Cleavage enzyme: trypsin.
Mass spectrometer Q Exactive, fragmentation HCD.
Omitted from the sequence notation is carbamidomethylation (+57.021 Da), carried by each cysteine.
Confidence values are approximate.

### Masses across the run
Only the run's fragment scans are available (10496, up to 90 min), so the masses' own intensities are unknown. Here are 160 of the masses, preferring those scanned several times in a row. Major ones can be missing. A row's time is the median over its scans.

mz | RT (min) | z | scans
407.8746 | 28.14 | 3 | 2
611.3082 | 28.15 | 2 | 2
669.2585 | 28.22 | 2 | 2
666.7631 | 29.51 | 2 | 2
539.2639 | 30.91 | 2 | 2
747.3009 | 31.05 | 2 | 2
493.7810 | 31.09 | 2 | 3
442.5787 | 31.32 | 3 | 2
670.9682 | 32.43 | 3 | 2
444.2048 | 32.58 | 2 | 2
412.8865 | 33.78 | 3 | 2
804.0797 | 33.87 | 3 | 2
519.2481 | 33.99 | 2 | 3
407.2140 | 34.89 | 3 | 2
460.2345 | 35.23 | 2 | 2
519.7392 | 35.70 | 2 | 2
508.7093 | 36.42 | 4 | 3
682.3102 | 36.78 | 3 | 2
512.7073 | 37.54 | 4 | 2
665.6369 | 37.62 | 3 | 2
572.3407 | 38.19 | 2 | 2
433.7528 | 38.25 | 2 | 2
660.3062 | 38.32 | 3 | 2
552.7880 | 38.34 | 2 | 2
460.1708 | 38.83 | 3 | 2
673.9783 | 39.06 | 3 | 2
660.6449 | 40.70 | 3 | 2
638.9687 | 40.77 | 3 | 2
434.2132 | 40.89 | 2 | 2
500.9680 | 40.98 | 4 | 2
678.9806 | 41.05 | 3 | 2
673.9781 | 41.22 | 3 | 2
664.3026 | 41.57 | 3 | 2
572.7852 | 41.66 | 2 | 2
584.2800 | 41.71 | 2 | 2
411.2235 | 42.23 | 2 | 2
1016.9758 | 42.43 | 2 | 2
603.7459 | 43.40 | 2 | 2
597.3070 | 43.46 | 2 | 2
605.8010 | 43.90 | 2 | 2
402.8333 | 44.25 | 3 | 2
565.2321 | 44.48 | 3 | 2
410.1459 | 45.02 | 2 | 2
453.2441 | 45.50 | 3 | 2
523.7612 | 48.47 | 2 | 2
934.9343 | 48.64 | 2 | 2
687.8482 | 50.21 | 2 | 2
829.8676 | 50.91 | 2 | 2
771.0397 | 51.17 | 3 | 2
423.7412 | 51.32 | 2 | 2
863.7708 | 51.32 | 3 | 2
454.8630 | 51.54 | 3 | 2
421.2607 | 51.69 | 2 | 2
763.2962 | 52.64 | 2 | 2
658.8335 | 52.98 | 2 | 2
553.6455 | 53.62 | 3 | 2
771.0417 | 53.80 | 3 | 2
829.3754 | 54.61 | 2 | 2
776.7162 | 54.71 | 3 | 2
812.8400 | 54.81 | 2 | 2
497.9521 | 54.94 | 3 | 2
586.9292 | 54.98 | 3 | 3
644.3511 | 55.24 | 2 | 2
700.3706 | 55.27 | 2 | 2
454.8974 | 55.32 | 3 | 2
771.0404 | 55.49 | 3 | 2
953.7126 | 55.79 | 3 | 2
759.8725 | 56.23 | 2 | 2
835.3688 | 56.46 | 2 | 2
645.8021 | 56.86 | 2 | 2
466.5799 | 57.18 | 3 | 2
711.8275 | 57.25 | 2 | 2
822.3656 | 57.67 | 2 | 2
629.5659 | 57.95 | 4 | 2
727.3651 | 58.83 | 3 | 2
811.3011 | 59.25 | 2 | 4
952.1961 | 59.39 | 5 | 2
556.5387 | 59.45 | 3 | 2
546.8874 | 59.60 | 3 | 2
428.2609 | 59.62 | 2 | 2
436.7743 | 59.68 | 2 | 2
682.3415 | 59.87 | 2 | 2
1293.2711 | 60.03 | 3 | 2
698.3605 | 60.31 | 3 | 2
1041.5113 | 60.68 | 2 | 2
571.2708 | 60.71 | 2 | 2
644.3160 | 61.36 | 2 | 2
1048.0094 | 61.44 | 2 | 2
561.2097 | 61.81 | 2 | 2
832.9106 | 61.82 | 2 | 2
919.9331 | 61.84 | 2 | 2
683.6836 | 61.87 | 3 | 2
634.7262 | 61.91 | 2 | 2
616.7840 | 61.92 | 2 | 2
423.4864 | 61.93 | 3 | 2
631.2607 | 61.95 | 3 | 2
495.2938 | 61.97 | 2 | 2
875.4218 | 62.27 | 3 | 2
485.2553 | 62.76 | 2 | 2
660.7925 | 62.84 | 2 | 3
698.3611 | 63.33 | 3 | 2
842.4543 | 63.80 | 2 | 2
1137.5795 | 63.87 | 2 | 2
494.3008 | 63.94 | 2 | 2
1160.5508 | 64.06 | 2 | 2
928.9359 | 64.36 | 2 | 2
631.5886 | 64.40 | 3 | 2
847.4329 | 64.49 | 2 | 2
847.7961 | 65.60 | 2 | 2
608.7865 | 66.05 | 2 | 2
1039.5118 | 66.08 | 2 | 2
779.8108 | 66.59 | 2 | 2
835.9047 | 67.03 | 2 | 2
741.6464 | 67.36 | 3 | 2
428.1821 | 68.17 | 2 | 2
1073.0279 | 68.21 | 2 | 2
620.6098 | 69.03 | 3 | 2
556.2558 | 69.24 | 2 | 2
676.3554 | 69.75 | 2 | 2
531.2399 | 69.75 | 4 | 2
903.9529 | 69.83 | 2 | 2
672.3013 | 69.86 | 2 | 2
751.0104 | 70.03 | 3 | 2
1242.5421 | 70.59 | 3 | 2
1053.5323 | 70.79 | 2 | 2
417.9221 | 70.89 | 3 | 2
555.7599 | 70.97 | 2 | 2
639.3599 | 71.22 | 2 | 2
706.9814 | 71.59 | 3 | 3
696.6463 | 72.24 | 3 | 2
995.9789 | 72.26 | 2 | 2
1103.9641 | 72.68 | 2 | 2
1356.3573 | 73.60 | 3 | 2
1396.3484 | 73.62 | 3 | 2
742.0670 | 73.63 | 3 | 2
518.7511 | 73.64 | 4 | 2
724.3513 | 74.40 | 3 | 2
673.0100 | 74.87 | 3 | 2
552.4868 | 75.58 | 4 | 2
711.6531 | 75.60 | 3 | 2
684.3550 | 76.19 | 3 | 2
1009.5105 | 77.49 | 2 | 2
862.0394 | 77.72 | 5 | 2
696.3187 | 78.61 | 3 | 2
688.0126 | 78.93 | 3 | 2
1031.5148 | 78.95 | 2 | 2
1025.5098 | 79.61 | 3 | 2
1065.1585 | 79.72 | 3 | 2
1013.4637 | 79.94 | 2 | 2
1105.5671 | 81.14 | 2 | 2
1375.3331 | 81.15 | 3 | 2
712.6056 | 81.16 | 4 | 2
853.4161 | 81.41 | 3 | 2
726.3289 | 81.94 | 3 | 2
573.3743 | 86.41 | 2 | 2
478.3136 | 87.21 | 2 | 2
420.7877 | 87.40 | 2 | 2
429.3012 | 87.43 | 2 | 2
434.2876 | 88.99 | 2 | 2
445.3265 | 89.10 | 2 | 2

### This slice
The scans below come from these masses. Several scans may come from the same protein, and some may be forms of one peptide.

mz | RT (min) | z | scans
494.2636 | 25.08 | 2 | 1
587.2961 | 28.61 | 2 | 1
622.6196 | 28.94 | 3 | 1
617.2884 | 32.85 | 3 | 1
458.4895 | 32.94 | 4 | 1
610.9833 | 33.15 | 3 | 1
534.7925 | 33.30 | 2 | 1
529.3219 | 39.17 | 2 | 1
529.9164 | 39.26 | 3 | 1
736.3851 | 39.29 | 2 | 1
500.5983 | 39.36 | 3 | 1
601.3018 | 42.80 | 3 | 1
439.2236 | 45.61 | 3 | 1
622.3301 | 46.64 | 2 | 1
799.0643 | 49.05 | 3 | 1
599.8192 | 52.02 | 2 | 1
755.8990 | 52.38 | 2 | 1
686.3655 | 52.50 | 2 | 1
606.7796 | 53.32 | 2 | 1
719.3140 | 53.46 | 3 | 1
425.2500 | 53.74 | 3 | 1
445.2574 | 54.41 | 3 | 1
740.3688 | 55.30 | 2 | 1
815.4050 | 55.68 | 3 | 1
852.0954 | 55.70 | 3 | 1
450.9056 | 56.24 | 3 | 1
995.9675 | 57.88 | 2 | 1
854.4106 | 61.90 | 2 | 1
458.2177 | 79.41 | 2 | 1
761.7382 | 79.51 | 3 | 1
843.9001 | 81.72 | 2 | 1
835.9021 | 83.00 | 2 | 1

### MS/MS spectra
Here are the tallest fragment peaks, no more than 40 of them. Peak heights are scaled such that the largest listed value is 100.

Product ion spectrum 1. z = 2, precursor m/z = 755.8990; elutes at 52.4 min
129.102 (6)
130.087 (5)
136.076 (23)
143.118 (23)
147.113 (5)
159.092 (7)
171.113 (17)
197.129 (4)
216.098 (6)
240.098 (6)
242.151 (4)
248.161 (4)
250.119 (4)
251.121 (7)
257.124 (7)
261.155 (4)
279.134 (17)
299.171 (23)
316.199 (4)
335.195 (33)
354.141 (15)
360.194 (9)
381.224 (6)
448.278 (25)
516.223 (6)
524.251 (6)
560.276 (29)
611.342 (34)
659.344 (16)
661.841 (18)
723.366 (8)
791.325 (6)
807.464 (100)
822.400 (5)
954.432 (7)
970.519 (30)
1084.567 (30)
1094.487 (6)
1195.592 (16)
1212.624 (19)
First choice: GLQQNYPVYLSTK (confident)
Labelled peaks: 807.464 is y7, 611.342 is y5, 335.195 is y3, 1084.567 is y9, 970.519 is y8, 448.278 is y4, 299.171 is b3, 136.076 is immonium Y, 143.118 is a2, 1212.624 is y10, 661.841 is y11-H2O^2, 171.113 is b2, 1195.592 is y10-NH3, 360.194 is int(YPV), 257.124 is int(QQ), 129.102 is y1-H2O, 524.251 is b5-NH3, 147.113 is y1, 130.087 is y1-NH3, 242.151 is int(LQ), 248.161 is y2, 197.129 is int(PV)

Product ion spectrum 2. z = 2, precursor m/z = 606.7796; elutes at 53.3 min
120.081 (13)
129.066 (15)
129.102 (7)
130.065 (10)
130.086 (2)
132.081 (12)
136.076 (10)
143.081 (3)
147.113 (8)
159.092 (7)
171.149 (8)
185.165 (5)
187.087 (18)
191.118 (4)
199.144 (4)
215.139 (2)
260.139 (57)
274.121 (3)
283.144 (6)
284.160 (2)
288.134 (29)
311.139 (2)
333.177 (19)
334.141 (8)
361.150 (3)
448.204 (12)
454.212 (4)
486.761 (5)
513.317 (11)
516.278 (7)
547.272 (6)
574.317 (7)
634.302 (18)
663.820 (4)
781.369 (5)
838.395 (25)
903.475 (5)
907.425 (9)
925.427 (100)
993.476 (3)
First choice: TWSGFSVDGEK (confident)
Labelled peaks: 925.427 is y9, 260.139 is a2, 288.134 is b2, 838.395 is y8, 333.177 is y3, 634.302 is y6, 120.081 is immonium F, 448.204 is y4, 907.425 is y9-H2O, 147.113 is y1, 129.102 is y1-H2O, 159.092 is immonium W, 547.272 is y5, 781.369 is y7, 454.212 is y9-H2O^2, 274.121 is int(WS), 130.086 is y1-NH3

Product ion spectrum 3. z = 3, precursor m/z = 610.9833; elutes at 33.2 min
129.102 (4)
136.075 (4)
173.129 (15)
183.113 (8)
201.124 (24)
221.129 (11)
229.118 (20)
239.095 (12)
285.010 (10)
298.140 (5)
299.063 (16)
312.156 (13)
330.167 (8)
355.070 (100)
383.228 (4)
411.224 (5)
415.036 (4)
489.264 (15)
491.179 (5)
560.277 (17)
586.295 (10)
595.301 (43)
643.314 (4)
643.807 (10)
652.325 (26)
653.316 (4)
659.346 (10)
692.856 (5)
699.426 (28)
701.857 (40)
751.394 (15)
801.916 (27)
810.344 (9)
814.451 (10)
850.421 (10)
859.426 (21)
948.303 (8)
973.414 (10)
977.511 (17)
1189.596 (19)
First choice: IDTVVNPDYN[Deamidated]GNRKPK (confident)
Labelled peaks: 595.301 is y10^2, 701.857 is y12^2, 699.426 is y6, 801.916 is y14^2, 652.325 is y11^2, 201.124 is a2, 859.426 is y15^2, 229.118 is b2, 1189.596 is y10, 977.511 is y8, 489.264 is y8^2, 751.394 is y13^2, 312.156 is b3-H2O, 586.295 is y10-H2O^2, 850.421 is y15-H2O^2, 814.451 is y7, 643.807 is y11-NH3^2, 330.167 is b3, 692.856 is y12-H2O^2, 491.179 is int(PDYN[Deamidated]), 411.224 is b4-H2O, 643.314 is y11-H2O^2, 129.102 is y1-H2O, 136.075 is immonium Y

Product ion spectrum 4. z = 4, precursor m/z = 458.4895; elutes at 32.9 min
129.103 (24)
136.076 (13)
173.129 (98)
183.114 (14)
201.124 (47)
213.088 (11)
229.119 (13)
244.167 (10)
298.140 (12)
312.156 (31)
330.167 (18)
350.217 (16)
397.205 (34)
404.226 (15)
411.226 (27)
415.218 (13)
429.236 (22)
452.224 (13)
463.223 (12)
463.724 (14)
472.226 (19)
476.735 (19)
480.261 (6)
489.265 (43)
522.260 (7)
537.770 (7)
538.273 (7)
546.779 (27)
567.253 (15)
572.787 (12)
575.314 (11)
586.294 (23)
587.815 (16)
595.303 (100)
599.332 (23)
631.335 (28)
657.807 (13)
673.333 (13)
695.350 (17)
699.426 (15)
The same neutral mass as scan 3, in a different charge state and at about the same time. Recurring here: that scan's b2, b3, y6, y8^2 and y10^2.
First choice: IDTVVNPDYN[Deamidated]GNRKPK (confident)
Labelled peaks: 595.303 is y10^2, 201.124 is a2, 489.265 is y8^2, 397.205 is y10^3, 312.156 is b3-H2O, 411.226 is b4-H2O, 546.779 is y9^2, 129.103 is y1-H2O, 586.294 is y10-H2O^2, 429.236 is b4, 330.167 is b3, 350.217 is y6^2, 699.426 is y6, 415.218 is int(DTVV), 136.076 is immonium Y, 229.119 is b2, 213.088 is int(PD), 244.167 is y2, 538.273 is y9-H2O^2 iso1, 537.770 is y9-H2O^2

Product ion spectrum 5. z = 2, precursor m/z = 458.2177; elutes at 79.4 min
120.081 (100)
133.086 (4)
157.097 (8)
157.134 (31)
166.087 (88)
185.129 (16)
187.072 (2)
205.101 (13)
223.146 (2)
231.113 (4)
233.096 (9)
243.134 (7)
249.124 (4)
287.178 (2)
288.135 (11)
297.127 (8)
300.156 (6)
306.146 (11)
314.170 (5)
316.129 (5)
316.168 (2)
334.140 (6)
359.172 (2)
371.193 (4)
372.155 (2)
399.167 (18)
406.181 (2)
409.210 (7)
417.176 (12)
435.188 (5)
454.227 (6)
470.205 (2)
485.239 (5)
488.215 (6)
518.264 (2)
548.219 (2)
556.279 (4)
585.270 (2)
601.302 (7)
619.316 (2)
First choice: ALEGFTMF (confident)
Labelled peaks: 120.081 is immonium F, 166.087 is y1, 157.134 is a2, 185.129 is b2, 205.101 is int(TM-CO), 306.146 is int(GFT), 288.135 is int(GFT-H2O), 233.096 is int(TM), 297.127 is y2, 601.302 is b6-H2O, 243.134 is int(LE), 300.156 is int(LEG), 334.140 is int(EGF), 314.170 is b3, 435.188 is int(EGFT), 316.129 is int(EGF-H2O), 371.193 is b4, 231.113 is int(FT-H2O), 249.124 is int(FT), 187.072 is int(EG), 518.264 is b5, 619.316 is b6

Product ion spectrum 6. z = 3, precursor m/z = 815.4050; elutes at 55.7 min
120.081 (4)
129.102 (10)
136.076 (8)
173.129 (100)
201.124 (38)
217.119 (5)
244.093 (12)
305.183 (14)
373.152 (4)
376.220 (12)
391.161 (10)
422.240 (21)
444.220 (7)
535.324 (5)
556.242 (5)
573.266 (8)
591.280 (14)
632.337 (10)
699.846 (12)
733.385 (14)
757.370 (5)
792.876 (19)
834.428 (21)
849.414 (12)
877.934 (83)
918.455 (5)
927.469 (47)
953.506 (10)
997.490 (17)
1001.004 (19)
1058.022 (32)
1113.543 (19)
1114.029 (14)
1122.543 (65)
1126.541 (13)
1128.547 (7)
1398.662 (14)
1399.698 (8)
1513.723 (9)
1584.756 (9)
First choice: TVENFVGLADGSKEYTTANAAGTK (confident)
Labelled peaks: 173.129 is a2, 877.934 is y18^2, 1122.543 is y22^2, 927.469 is y19^2, 201.124 is b2, 1058.022 is y21^2, 834.428 is y9, 792.876 is y16^2, 1001.004 is y20^2, 1113.543 is y22-H2O^2, 997.490 is y10, 1114.029 is y22-NH3^2, 591.280 is b5, 733.385 is y8, 305.183 is y3, 1126.541 is y11, 376.220 is y4, 849.414 is y17^2, 699.846 is y14^2, 244.093 is int(EN), 391.161 is int(ENF), 632.337 is y7, 129.102 is y1-H2O, 1584.756 is y16, 1513.723 is y15, 136.076 is immonium Y, 573.266 is b5-H2O, 918.455 is y19-H2O^2, 757.370 is y15^2, 120.081 is immonium F, 373.152 is int(ENF-H2O)

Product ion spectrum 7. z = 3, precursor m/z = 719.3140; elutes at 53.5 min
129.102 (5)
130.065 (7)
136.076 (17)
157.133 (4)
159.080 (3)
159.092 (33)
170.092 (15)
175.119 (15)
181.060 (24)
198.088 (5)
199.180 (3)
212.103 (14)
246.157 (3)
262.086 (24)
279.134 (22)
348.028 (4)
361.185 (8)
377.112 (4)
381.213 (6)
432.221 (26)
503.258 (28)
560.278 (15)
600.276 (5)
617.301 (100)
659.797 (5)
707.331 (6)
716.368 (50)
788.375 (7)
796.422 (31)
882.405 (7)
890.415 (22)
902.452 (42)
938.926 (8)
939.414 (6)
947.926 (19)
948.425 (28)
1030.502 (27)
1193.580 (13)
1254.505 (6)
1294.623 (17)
First choice: NM[Oxidation]DGFGSHTYQWVNAAGER (confident)
Labelled peaks: 617.301 is y6, 716.368 is y7, 902.452 is y8, 159.092 is immonium W, 948.425 is y17^2 iso1, 503.258 is y5, 1030.502 is y9, 432.221 is y4, 262.086 is b2, 890.415 is y16^2, 947.926 is y17^2, 1294.623 is y11, 136.076 is immonium Y, 175.119 is y1, 1193.580 is y10, 938.926 is y17-H2O^2, 361.185 is y3, 788.375 is y14^2, 939.414 is y17-NH3^2, 707.331 is y12-H2O^2, 1254.505 is b11, 198.088 is b2-CH4SO, 600.276 is y6-NH3, 377.112 is b3

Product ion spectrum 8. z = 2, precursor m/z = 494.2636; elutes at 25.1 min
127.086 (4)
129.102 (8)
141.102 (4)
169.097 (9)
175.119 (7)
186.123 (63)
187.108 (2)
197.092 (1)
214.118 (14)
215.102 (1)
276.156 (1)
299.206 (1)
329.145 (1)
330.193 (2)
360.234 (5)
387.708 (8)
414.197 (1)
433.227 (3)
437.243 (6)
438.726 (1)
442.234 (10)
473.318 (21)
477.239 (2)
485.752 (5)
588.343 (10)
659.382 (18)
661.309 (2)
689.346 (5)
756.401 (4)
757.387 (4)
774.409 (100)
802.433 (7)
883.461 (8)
First choice: NVDADLGKR (confident)
Labelled peaks: 774.409 is y7, 186.123 is a2, 473.318 is y4, 659.382 is y6, 214.118 is b2, 588.343 is y5, 387.708 is y7^2, 175.119 is y1, 437.243 is y8^2, 360.234 is y3, 485.752 is precursor-NH3^2, 757.387 is y7-NH3, 756.401 is y7-H2O, 187.108 is int(VD-CO), 330.193 is y6^2, 329.145 is b3, 299.206 is int(LGK), 197.092 is b2-NH3, 215.102 is int(VD)

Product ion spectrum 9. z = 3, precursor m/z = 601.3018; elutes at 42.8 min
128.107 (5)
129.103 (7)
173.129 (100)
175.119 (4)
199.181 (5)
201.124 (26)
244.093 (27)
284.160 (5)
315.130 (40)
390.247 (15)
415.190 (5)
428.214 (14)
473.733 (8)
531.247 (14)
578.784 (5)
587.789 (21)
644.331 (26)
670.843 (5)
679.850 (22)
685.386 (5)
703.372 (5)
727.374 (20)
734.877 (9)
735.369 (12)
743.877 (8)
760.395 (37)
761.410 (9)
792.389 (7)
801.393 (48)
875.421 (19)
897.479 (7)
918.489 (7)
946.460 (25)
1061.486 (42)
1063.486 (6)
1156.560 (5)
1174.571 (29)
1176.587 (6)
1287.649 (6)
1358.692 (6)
First choice: TVDQALLDADGTPDKSR (confident)
Labelled peaks: 173.129 is a2, 801.393 is y15^2, 1061.486 is y10, 315.130 is int(DQA), 760.395 is y7, 1174.571 is y11, 244.093 is int(DQ), 201.124 is b2, 644.331 is y12^2, 946.460 is y9, 679.850 is y13^2, 587.789 is y11^2, 875.421 is y8, 390.247 is y3, 428.214 is int(DQAL), 531.247 is y10^2, 735.369 is y14-NH3^2, 734.877 is y14-H2O^2, 473.733 is y9^2, 743.877 is y14^2, 792.389 is y15-H2O^2, 1287.649 is y12, 1358.692 is y13, 670.843 is y13-H2O^2, 703.372 is y6, 1156.560 is y11-H2O, 578.784 is y11-H2O^2, 175.119 is y1

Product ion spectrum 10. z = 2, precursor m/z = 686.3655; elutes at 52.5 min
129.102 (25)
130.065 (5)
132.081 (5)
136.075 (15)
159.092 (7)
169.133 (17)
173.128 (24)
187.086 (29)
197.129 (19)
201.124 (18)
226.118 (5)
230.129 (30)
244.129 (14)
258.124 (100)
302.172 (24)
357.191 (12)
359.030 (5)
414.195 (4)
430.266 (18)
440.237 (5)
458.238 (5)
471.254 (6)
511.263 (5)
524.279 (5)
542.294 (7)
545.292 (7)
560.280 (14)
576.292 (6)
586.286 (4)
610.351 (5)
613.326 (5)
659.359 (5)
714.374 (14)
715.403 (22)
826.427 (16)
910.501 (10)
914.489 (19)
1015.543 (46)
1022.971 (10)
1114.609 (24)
First choice: AWVTAQGLDKPVS (confident)
Labelled peaks: 258.124 is b2, 1015.543 is y10, 230.129 is a2, 302.172 is y3, 1114.609 is y11, 173.128 is int(VT-CO), 715.403 is y7, 914.489 is y9, 197.129 is int(PV), 201.124 is int(VT), 430.266 is y4, 169.133 is int(PV-CO), 826.427 is y8-NH3, 244.129 is int(DK), 357.191 is b3, 159.092 is immonium W, 545.292 is y5, 511.263 is b5-H2O, 458.238 is b4

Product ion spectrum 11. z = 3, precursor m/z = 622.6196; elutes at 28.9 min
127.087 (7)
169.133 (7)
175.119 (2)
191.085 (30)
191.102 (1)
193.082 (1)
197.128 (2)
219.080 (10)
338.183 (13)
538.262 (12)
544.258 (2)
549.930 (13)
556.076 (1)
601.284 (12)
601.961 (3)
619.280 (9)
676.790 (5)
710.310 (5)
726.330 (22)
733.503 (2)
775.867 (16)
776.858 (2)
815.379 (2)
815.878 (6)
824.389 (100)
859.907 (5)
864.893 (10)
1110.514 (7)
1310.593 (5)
First choice: M[Oxidation]APVVDRQNEGDAEYR (confident)
Labelled peaks: 824.389 is y14^2, 191.085 is a2, 726.330 is y12^2, 775.867 is y13^2, 549.930 is y14^3, 338.183 is y2, 538.262 is y4, 601.284 is precursor-CH4SO^3, 219.080 is b2, 619.280 is y10^2, 169.133 is int(PV-CO), 815.878 is y14-NH3^2, 676.790 is y11^2, 859.907 is y15^2, 710.310 is y6, 197.128 is int(PV), 815.379 is y14-H2O^2, 175.119 is y1

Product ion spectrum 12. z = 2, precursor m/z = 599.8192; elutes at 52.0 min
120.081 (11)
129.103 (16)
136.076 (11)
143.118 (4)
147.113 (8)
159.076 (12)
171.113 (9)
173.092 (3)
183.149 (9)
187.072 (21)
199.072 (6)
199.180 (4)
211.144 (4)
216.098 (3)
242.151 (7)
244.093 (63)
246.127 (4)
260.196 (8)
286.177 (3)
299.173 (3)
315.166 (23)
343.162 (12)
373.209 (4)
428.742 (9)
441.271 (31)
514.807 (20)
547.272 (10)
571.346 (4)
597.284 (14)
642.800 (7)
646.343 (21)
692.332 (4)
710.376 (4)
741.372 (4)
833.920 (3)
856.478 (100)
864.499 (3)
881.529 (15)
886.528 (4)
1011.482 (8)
First choice: DAGVPIVGDDIK (confident)
Labelled peaks: 856.478 is y8, 244.093 is b3, 315.166 is a4, 187.072 is b2, 646.343 is y6, 129.103 is y1-H2O, 597.284 is int(PIVGDD), 159.076 is a2, 343.162 is b4, 547.272 is y5, 428.742 is y8^2, 183.149 is int(PI-CO), 260.196 is y2, 147.113 is y1, 211.144 is int(PI), 216.098 is a3

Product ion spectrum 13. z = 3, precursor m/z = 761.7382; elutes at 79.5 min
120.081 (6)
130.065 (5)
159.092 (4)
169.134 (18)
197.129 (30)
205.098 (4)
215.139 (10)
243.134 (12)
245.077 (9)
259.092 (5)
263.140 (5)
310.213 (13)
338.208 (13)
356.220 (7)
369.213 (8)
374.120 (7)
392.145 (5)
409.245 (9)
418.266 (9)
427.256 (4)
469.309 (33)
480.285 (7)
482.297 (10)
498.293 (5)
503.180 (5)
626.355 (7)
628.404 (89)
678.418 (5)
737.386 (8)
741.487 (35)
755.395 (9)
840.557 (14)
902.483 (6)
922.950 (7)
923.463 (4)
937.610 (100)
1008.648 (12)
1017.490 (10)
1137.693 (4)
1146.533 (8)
First choice: ELLAAQEFDEEAPVIPISALK (fairly confident)
Labelled peaks: 937.610 is y9, 628.404 is y6, 741.487 is y7, 469.309 is y9^2, 197.129 is int(PV), 169.134 is int(PV-CO), 840.557 is y8, 338.208 is b3-H2O, 310.213 is int(PVI), 243.134 is b2, 1008.648 is y10, 482.297 is int(PISAL), 215.139 is a2, 1017.490 is b9, 409.245 is b4-H2O, 418.266 is y4, 755.395 is b7, 245.077 is int(DE), 369.213 is int(PISA), 1146.533 is b10, 737.386 is b7-H2O, 626.355 is b6, 356.220 is b3, 480.285 is b5-H2O, 374.120 is int(DEE), 120.081 is immonium F, 259.092 is int(EE), 498.293 is b5, 392.145 is int(EFD), 427.256 is b4, 1137.693 is y11

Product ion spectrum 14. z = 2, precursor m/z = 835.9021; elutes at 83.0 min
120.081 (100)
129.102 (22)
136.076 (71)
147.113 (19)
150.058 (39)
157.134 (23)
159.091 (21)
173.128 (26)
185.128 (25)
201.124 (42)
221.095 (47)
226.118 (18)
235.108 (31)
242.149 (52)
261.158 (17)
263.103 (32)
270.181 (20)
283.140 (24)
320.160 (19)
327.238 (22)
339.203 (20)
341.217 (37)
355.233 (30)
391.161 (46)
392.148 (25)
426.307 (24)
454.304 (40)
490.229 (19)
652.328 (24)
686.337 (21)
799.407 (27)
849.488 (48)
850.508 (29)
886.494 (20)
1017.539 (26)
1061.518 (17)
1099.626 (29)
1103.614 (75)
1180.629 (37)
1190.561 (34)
First choice: SLIQEDIFDEFLAM (confident)
Labelled peaks: 120.081 is immonium F, 221.095 is y2, 201.124 is b2, 150.058 is y1, 1190.561 is b10, 355.233 is int(LIQ), 173.128 is a2, 392.148 is int(FDE), 686.337 is b6, 1061.518 is b9

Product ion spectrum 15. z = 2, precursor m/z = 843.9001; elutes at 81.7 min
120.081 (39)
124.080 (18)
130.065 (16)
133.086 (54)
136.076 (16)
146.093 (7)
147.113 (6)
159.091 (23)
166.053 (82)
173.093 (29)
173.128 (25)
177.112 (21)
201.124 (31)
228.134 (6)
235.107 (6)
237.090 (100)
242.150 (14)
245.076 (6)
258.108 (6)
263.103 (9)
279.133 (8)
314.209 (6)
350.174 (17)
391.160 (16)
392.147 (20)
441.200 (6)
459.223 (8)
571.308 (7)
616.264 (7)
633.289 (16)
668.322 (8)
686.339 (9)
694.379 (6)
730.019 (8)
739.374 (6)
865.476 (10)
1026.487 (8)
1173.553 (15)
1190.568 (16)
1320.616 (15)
Relative to scan 14, the neutral mass is about 16.00 Da heavier. The peaks in common include scan 14's b2, b6 and b10. Shifted by that mass: that scan's y1 to 166.053, y2 to 237.090.
First choice: SLIQEDIFDEFLAM[Oxidation] (confident)
Labelled peaks: 237.090 is y2, 166.053 is y1, 120.081 is immonium F, 201.124 is b2, 173.093 is y2-CH4SO, 173.128 is a2, 392.147 is int(FDE), 350.174 is y3, 1190.568 is b10, 242.150 is int(IQ), 263.103 is int(FD), 686.339 is b6, 668.322 is b6-H2O, 571.308 is b5, 235.107 is int(FD-CO), 314.209 is b3, 258.108 is int(QE), 245.076 is int(ED)

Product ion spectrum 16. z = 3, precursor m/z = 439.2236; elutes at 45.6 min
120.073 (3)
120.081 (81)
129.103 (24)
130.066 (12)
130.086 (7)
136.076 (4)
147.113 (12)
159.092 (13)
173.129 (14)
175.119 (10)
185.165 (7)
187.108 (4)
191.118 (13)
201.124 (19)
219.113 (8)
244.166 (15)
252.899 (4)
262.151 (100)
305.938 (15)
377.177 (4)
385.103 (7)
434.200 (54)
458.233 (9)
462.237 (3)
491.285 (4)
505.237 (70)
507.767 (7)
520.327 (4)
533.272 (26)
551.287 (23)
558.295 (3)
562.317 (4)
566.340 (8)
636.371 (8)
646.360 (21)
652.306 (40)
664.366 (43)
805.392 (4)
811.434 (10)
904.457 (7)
First choice: KSYATIFAGDSR (fairly confident)
Labelled peaks: 262.151 is y2, 120.081 is immonium F, 505.237 is y5, 434.200 is y4, 664.366 is b6, 652.306 is y6, 533.272 is b5-H2O, 551.287 is b5, 646.360 is b6-H2O, 191.118 is int(FA-CO), 811.434 is b7, 175.119 is y1, 636.371 is a6, 219.113 is int(FA), 136.076 is immonium Y, 377.177 is y3

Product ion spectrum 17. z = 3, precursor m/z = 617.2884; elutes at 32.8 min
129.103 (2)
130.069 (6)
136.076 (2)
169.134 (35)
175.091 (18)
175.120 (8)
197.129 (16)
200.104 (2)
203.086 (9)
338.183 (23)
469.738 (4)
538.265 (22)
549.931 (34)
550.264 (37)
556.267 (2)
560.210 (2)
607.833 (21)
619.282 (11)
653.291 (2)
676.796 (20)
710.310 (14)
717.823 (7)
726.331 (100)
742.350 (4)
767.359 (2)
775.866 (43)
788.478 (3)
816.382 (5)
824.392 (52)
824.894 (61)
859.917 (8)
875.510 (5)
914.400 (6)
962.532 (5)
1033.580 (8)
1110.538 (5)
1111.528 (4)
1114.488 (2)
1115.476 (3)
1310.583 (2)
Against scan 11, this peptide measures about 15.99 Da lighter. Shared peaks include that scan's y6, y10^2, y11^2, y12^2, y13^2, y14^2, y14^3 and y15^2. Shifted by that mass: scan 11's b2 to 203.086.
First choice: MAPVVDRQNEGDAEYR (confident)
Labelled peaks: 726.331 is y12^2, 824.894 is y14^2 iso1, 824.392 is y14^2, 775.866 is y13^2, 550.264 is y14^3 iso1, 169.134 is int(PV-CO), 549.931 is y14^3, 338.183 is y2, 538.265 is y4, 676.796 is y11^2, 175.091 is a2, 197.129 is int(PV), 710.310 is y6, 619.282 is y10^2, 203.086 is b2, 175.120 is y1, 859.917 is y15^2, 717.823 is y12-NH3^2, 136.076 is immonium Y, 653.291 is y5, 767.359 is y13-NH3^2

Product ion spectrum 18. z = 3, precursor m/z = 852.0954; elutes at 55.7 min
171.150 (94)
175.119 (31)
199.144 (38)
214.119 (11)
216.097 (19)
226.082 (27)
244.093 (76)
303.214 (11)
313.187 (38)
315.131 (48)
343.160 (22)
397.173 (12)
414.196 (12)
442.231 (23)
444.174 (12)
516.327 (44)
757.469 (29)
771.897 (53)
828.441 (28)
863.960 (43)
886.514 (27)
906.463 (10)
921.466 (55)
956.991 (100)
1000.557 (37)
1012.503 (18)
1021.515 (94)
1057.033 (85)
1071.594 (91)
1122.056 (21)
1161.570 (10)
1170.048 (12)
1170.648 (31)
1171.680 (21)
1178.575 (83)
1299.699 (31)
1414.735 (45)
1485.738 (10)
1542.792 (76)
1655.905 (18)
First choice: VVNEAEADALGADEVANEQINVKR (confident)
Labelled peaks: 956.991 is y18^2, 1021.515 is y19^2, 171.150 is a2, 1071.594 is y9, 1057.033 is y20^2, 1178.575 is y22^2, 244.093 is int(NE), 1542.792 is y14, 921.466 is y17^2, 771.897 is y14^2, 315.131 is int(NEA), 1414.735 is y12, 516.327 is y4, 863.960 is y16^2, 199.144 is b2, 313.187 is b3, 1000.557 is y8, 175.119 is y1, 1299.699 is y11, 757.469 is y6, 828.441 is y15^2, 886.514 is y7, 226.082 is int(NE-H2O), 442.231 is b4, 343.160 is int(VNE), 216.097 is int(NE-CO), 1012.503 is b10, 414.196 is int(VNEA), 444.174 is int(NEAE), 214.119 is int(VN), 303.214 is y2

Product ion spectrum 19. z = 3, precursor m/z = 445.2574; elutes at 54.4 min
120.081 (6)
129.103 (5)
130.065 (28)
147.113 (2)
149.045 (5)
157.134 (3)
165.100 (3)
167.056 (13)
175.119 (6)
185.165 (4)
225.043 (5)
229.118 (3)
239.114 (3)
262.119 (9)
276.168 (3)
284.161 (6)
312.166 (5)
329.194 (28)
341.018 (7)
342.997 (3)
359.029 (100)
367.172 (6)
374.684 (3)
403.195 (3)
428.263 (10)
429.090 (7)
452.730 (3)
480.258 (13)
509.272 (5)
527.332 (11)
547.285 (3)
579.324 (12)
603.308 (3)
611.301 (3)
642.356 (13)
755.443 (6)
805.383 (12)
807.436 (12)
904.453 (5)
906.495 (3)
First choice: HTQLVLDVVPGR (confident)
Labelled peaks: 329.194 is y3, 480.258 is b4, 642.356 is y6, 807.436 is b7, 579.324 is b5, 527.332 is y5, 428.263 is y4, 175.119 is y1, 755.443 is y7, 367.172 is b3, 312.166 is y3-NH3, 165.100 is y3^2, 239.114 is b2

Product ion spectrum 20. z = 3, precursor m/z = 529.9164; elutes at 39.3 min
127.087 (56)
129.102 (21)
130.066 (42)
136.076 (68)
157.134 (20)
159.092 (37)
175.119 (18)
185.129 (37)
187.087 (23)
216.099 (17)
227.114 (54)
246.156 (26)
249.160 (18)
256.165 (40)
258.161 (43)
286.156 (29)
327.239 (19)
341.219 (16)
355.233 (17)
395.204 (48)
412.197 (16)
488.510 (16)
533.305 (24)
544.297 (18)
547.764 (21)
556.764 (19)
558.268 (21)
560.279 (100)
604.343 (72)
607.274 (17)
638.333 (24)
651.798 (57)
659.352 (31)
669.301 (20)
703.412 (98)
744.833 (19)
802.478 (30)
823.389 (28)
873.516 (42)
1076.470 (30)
First choice: VWTNTYHQYPAHA (confident)
Labelled peaks: 136.076 is immonium Y, 651.798 is y11^2, 227.114 is y2, 395.204 is y4, 258.161 is a2, 159.092 is immonium W, 286.156 is b2, 823.389 is y7, 558.268 is y5, 669.301 is y6-NH3, 744.833 is y12^2, 412.197 is y7^2

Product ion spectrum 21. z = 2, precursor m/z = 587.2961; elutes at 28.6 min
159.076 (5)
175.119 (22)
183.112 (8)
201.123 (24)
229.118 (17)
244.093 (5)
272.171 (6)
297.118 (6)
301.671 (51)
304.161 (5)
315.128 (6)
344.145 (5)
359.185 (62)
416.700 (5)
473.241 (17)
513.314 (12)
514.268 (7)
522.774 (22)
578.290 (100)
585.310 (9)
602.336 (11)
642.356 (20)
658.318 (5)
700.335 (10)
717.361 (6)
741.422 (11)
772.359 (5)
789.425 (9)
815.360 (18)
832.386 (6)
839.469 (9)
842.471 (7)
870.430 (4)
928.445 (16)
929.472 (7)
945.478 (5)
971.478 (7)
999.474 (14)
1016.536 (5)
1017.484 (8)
First choice: EVLDDAARER (confident)
Labelled peaks: 578.290 is precursor-H2O^2, 359.185 is y6^2, 301.671 is y5^2, 201.123 is a2, 522.774 is y9^2, 175.119 is y1, 815.360 is y7-NH3, 473.241 is y8^2, 229.118 is b2, 928.445 is y8-NH3, 999.474 is b9, 602.336 is y5, 700.335 is y6-NH3, 585.310 is y5-NH3, 514.268 is y4-NH3, 971.478 is a9, 717.361 is y6, 832.386 is y7, 945.478 is y8, 416.700 is y7^2, 344.145 is int(LDD), 304.161 is y2, 870.430 is b8

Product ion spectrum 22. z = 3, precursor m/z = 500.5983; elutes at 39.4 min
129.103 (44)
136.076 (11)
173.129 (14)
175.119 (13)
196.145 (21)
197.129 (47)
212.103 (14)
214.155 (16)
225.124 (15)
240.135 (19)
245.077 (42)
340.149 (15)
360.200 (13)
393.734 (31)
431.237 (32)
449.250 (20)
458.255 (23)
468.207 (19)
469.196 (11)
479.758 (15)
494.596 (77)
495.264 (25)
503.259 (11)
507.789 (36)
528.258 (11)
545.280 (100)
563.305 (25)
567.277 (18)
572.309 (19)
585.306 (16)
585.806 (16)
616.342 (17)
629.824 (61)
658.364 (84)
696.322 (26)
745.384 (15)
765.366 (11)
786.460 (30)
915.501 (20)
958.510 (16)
First choice: QLDEVEKLNANAR (confident)
Labelled peaks: 545.280 is y5, 658.364 is y6, 494.596 is precursor-H2O^3, 629.824 is y11^2, 245.077 is int(DE), 507.789 is y9^2, 431.237 is y4, 393.734 is y7^2, 786.460 is y7, 696.322 is b6-H2O, 563.305 is y10-H2O^2, 458.255 is y8^2, 449.250 is y8-H2O^2, 915.501 is y8, 468.207 is b4-H2O, 572.309 is y10^2, 567.277 is b5-H2O, 214.155 is a2, 225.124 is b2-NH3, 340.149 is b3-NH3, 175.119 is y1, 360.200 is y3, 528.258 is y5-NH3, 469.196 is b4-NH3

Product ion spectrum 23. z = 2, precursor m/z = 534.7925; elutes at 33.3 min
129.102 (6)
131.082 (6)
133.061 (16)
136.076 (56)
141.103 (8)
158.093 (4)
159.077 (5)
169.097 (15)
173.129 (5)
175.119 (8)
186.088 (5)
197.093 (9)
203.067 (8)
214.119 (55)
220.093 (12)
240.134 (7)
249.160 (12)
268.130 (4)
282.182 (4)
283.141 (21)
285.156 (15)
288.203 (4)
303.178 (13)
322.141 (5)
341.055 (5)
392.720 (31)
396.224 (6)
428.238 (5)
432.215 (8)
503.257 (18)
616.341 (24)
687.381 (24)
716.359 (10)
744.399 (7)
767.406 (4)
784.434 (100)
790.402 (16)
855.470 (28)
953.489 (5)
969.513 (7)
First choice: VNAPALAEQR (confident)
Labelled peaks: 784.434 is y7, 214.119 is b2, 392.720 is y7^2, 855.470 is y8, 687.381 is y6, 616.341 is y5, 283.141 is int(NAP), 503.257 is y4, 169.097 is int(AP), 285.156 is b3, 303.178 is y2, 197.093 is b2-NH3, 175.119 is y1, 141.103 is int(AP-CO), 969.513 is y9, 240.134 is int(APA), 428.238 is y8^2, 186.088 is int(NA), 158.093 is y1-NH3, 268.130 is b3-NH3, 767.406 is y7-NH3, 282.182 is int(PAL)

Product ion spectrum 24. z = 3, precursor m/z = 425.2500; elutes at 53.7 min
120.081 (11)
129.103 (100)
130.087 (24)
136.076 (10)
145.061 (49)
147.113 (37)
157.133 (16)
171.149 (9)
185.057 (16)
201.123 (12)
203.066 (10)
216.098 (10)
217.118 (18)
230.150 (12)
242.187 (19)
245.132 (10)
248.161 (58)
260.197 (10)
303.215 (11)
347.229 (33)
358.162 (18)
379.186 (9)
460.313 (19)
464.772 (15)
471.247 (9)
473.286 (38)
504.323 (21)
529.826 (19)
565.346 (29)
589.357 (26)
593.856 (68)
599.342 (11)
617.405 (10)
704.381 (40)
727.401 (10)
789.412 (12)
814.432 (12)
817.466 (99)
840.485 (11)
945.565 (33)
First choice: SGALKLDELVTK (confident)
Labelled peaks: 129.103 is y1-H2O, 817.466 is y7, 593.856 is y11^2, 248.161 is y2, 145.061 is b2, 704.381 is y6, 473.286 is y8^2, 147.113 is y1, 347.229 is y3, 945.565 is y8, 565.346 is y10^2, 589.357 is y5, 130.087 is y1-NH3, 529.826 is y9^2, 460.313 is y4, 242.187 is int(LK), 358.162 is int(LDE), 464.772 is y8-NH3^2, 201.123 is int(VT), 230.150 is y2-H2O, 814.432 is b8, 216.098 is b3, 471.247 is int(LDEL)

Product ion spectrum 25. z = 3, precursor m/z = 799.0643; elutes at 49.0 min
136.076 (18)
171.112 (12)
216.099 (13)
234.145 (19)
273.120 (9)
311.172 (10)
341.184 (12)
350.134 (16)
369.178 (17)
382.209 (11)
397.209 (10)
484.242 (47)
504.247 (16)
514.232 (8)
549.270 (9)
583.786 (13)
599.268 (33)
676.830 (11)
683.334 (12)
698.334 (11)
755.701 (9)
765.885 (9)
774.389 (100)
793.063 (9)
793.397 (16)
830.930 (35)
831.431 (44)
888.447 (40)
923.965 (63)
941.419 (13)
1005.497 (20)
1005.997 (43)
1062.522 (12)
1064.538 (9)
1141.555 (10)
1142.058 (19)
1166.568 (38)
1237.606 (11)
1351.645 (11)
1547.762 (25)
First choice: IGTNYADLPVNAPKNEVN[Deamidated]SYSK (confident)
Labelled peaks: 774.389 is y14^2, 923.965 is y17^2, 484.242 is y4, 831.431 is y15^2 iso1, 1005.997 is y18^2 iso1, 888.447 is y16^2, 1166.568 is y10, 830.930 is y15^2, 599.268 is y5, 1547.762 is y14, 1005.497 is y18^2, 234.145 is y2, 1142.058 is y21^2 iso1, 136.076 is immonium Y, 369.178 is b4-NH3, 793.397 is precursor-NH3^3, 350.134 is int(YAD), 941.419 is y8, 583.786 is y10^2, 216.099 is int(TN), 683.334 is int(PKNEVN[Deamidated]), 171.112 is b2, 1062.522 is y19^2, 698.334 is y6, 1351.645 is y12, 382.209 is int(PVNA), 1237.606 is y11, 1141.555 is y21^2, 311.172 is int(PVN), 397.209 is y3, 765.885 is y14-NH3^2, 793.063 is precursor-H2O^3, 273.120 is int(GTN), 549.270 is b5

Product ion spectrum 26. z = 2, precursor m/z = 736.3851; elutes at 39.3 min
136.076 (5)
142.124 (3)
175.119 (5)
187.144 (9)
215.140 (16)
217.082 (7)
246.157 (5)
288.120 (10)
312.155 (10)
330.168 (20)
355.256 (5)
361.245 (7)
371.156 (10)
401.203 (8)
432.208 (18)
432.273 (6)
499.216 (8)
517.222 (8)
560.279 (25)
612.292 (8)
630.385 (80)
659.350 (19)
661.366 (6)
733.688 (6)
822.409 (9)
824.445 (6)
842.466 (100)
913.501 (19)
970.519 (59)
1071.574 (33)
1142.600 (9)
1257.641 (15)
First choice: ITDATGAPDPTATIK (confident)
Labelled peaks: 842.466 is y8, 630.385 is y6, 970.519 is y10, 1071.574 is y11, 330.168 is b3, 913.501 is y9, 215.140 is b2, 1257.641 is y13, 312.155 is b3-H2O, 288.120 is int(TDA), 187.144 is a2, 1142.600 is y12, 612.292 is b7-H2O, 401.203 is b4, 361.245 is y3, 217.082 is int(TD), 824.445 is y8-H2O

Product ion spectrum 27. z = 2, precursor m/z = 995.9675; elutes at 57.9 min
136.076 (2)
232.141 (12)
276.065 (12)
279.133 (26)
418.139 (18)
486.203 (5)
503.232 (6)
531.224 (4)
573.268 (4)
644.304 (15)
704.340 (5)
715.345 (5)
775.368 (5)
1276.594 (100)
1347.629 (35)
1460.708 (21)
First choice: AACDILAPQFEASNGVDGR (fairly confident)
Labelled peaks: 1276.594 is y12, 1347.629 is y13, 1460.708 is y14, 418.139 is b4, 644.304 is b6, 232.141 is y2, 276.065 is int(CD), 503.232 is a5, 775.368 is y8, 715.345 is b7, 531.224 is b5, 573.268 is int(PQFEA)

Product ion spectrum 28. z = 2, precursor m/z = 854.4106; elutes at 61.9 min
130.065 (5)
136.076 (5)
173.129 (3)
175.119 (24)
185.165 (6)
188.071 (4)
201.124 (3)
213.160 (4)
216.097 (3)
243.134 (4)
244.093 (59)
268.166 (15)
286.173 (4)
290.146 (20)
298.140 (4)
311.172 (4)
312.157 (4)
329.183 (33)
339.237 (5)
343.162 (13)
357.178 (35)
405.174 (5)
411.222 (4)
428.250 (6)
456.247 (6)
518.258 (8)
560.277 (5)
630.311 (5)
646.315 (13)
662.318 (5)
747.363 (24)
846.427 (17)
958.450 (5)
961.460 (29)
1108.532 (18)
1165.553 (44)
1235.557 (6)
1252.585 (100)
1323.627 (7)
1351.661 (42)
First choice: GGEIVSGFDVTQIDDR (confident)
Labelled peaks: 1252.585 is y11, 244.093 is b3, 1165.553 is y10, 1351.661 is y12, 357.178 is b4, 329.183 is a4, 961.460 is b10, 747.363 is b8, 175.119 is y1, 290.146 is y2, 1108.532 is y9, 846.427 is y7, 646.315 is y5, 518.258 is y4, 1235.557 is y11-NH3, 185.165 is int(IV-CO), 456.247 is b5, 428.250 is a5, 405.174 is y3, 213.160 is int(IV), 243.134 is int(EI), 216.097 is a3, 173.129 is int(VT-CO), 201.124 is int(VT)

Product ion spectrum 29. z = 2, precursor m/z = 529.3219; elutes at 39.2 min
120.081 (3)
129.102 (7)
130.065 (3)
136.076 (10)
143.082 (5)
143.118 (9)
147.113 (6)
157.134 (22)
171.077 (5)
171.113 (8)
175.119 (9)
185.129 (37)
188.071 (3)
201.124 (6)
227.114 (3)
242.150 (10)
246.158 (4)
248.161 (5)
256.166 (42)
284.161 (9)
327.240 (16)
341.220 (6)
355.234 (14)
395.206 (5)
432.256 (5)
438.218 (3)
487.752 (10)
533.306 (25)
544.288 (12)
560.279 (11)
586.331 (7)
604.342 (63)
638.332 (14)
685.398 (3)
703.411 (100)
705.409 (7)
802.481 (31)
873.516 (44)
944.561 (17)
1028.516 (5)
First choice: IAAVVATSVAR (confident)
Labelled peaks: 703.411 is y7, 604.342 is y6, 873.516 is y9, 256.166 is b3, 185.129 is b2, 802.481 is y8, 533.306 is y5, 157.134 is a2, 944.561 is y10, 327.240 is a4, 355.234 is b4, 242.150 is int(AAV), 143.118 is int(AV-CO), 175.119 is y1, 171.113 is int(AV), 586.331 is y6-H2O, 341.220 is int(AAVV), 143.082 is int(AA), 432.256 is y4, 246.158 is y2, 685.398 is y7-H2O

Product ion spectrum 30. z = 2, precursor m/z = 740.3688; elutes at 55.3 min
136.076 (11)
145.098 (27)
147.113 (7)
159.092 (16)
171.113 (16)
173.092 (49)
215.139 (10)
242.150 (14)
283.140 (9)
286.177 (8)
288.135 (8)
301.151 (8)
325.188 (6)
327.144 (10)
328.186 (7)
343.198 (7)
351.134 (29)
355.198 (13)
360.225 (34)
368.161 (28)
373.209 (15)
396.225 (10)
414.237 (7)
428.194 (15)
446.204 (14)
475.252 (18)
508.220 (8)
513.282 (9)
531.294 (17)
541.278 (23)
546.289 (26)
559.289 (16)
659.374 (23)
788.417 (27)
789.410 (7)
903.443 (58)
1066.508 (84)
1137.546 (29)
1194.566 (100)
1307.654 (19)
First choice: TALGAYDELADGGVK (confident)
Labelled peaks: 1194.566 is y12, 1066.508 is y10, 903.443 is y9, 173.092 is b2, 360.225 is y4, 1137.546 is y11, 145.098 is a2, 788.417 is y8, 546.289 is y6, 659.374 is y7, 1307.654 is y13, 475.252 is y5, 559.289 is b6-H2O, 171.113 is int(LG), 242.150 is int(ALG), 136.076 is immonium Y, 396.225 is b5-H2O, 286.177 is b3, 147.113 is y1, 343.198 is b4, 414.237 is b5, 325.188 is b4-H2O

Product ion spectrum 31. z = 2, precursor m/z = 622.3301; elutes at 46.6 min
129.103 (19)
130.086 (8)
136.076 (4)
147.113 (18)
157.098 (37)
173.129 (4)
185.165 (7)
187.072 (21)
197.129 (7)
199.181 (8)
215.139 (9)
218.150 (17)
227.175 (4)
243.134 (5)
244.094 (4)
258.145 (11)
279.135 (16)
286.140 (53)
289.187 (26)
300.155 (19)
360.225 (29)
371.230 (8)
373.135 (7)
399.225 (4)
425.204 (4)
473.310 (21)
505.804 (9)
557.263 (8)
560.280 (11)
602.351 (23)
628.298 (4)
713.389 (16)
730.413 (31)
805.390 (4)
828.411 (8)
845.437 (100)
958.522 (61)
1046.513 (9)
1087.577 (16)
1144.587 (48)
First choice: VGELDQELAAAK (confident)
Labelled peaks: 845.437 is y8, 958.522 is y9, 286.140 is b3, 1144.587 is y11, 157.098 is b2, 730.413 is y7, 360.225 is y4, 289.187 is y3, 602.351 is y6, 473.310 is y5, 187.072 is int(GE), 129.103 is a2, 300.155 is int(GEL), 147.113 is y1, 218.150 is y2, 713.389 is y7-NH3, 1087.577 is y10, 258.145 is a3, 215.139 is int(EL-CO), 130.086 is y1-NH3, 828.411 is y8-NH3, 371.230 is a4, 373.135 is int(DQE), 243.134 is int(EL), 399.225 is b4, 244.094 is int(DQ)

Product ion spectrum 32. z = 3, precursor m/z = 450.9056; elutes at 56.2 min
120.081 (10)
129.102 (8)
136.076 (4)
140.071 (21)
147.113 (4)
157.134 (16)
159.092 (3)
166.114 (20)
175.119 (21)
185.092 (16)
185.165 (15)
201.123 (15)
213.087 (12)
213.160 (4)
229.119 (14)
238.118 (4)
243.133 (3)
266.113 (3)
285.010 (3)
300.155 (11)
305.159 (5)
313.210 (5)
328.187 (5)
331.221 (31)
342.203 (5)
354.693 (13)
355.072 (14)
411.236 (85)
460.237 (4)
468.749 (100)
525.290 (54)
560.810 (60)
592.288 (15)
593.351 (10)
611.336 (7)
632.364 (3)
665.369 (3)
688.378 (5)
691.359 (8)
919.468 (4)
First choice: ETALDLVYDRR (confident)
Labelled peaks: 468.749 is y7^2, 411.236 is y6^2, 560.810 is y9^2, 525.290 is y8^2, 331.221 is y2, 175.119 is y1, 166.114 is y2^2, 185.165 is int(LV-CO), 592.288 is y4-NH3, 201.123 is int(LD-CO), 229.119 is int(LD), 354.693 is y5^2, 213.087 is b2-H2O, 300.155 is int(ALD), 691.359 is y5-NH3, 611.336 is y10^2, 328.187 is int(DLV), 305.159 is y4^2, 313.210 is y2-H2O, 342.203 is int(LDL), 460.237 is y7-NH3^2, 919.468 is y7-NH3, 213.160 is int(LV), 136.076 is immonium Y

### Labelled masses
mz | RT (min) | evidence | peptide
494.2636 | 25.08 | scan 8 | NVDADLGKR
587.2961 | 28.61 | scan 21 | EVLDDAARER
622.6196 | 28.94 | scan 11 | M[Oxidation]APVVDRQNEGDAEYR
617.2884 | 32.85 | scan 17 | MAPVVDRQNEGDAEYR
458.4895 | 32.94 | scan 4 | IDTVVNPDYN[Deamidated]GNRKPK
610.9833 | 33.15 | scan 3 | IDTVVNPDYN[Deamidated]GNRKPK
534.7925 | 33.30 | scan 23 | VNAPALAEQR
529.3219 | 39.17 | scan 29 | IAAVVATSVAR
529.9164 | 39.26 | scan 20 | VWTNTYHQYPAHA
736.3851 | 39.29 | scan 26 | ITDATGAPDPTATIK
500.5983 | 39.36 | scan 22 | QLDEVEKLNANAR
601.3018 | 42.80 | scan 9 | TVDQALLDADGTPDKSR
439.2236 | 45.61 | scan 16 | KSYATIFAGDSR
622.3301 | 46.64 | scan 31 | VGELDQELAAAK
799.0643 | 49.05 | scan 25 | IGTNYADLPVNAPKNEVN[Deamidated]SYSK
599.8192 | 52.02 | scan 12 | DAGVPIVGDDIK
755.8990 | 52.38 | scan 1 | GLQQNYPVYLSTK
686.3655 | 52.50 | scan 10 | AWVTAQGLDKPVS
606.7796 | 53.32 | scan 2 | TWSGFSVDGEK
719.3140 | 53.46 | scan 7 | NM[Oxidation]DGFGSHTYQWVNAAGER
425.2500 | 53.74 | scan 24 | SGALKLDELVTK
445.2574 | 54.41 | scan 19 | HTQLVLDVVPGR
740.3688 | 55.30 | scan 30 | TALGAYDELADGGVK
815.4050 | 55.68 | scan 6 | TVENFVGLADGSKEYTTANAAGTK
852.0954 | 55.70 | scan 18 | VVNEAEADALGADEVANEQINVKR
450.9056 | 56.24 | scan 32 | ETALDLVYDRR
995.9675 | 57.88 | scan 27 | AACDILAPQFEASNGVDGR
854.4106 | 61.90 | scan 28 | GGEIVSGFDVTQIDDR
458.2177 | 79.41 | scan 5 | ALEGFTMF
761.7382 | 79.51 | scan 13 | ELLAAQEFDEEAPVIPISALK
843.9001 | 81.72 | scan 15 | SLIQEDIFDEFLAM[Oxidation]
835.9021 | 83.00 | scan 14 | SLIQEDIFDEFLAM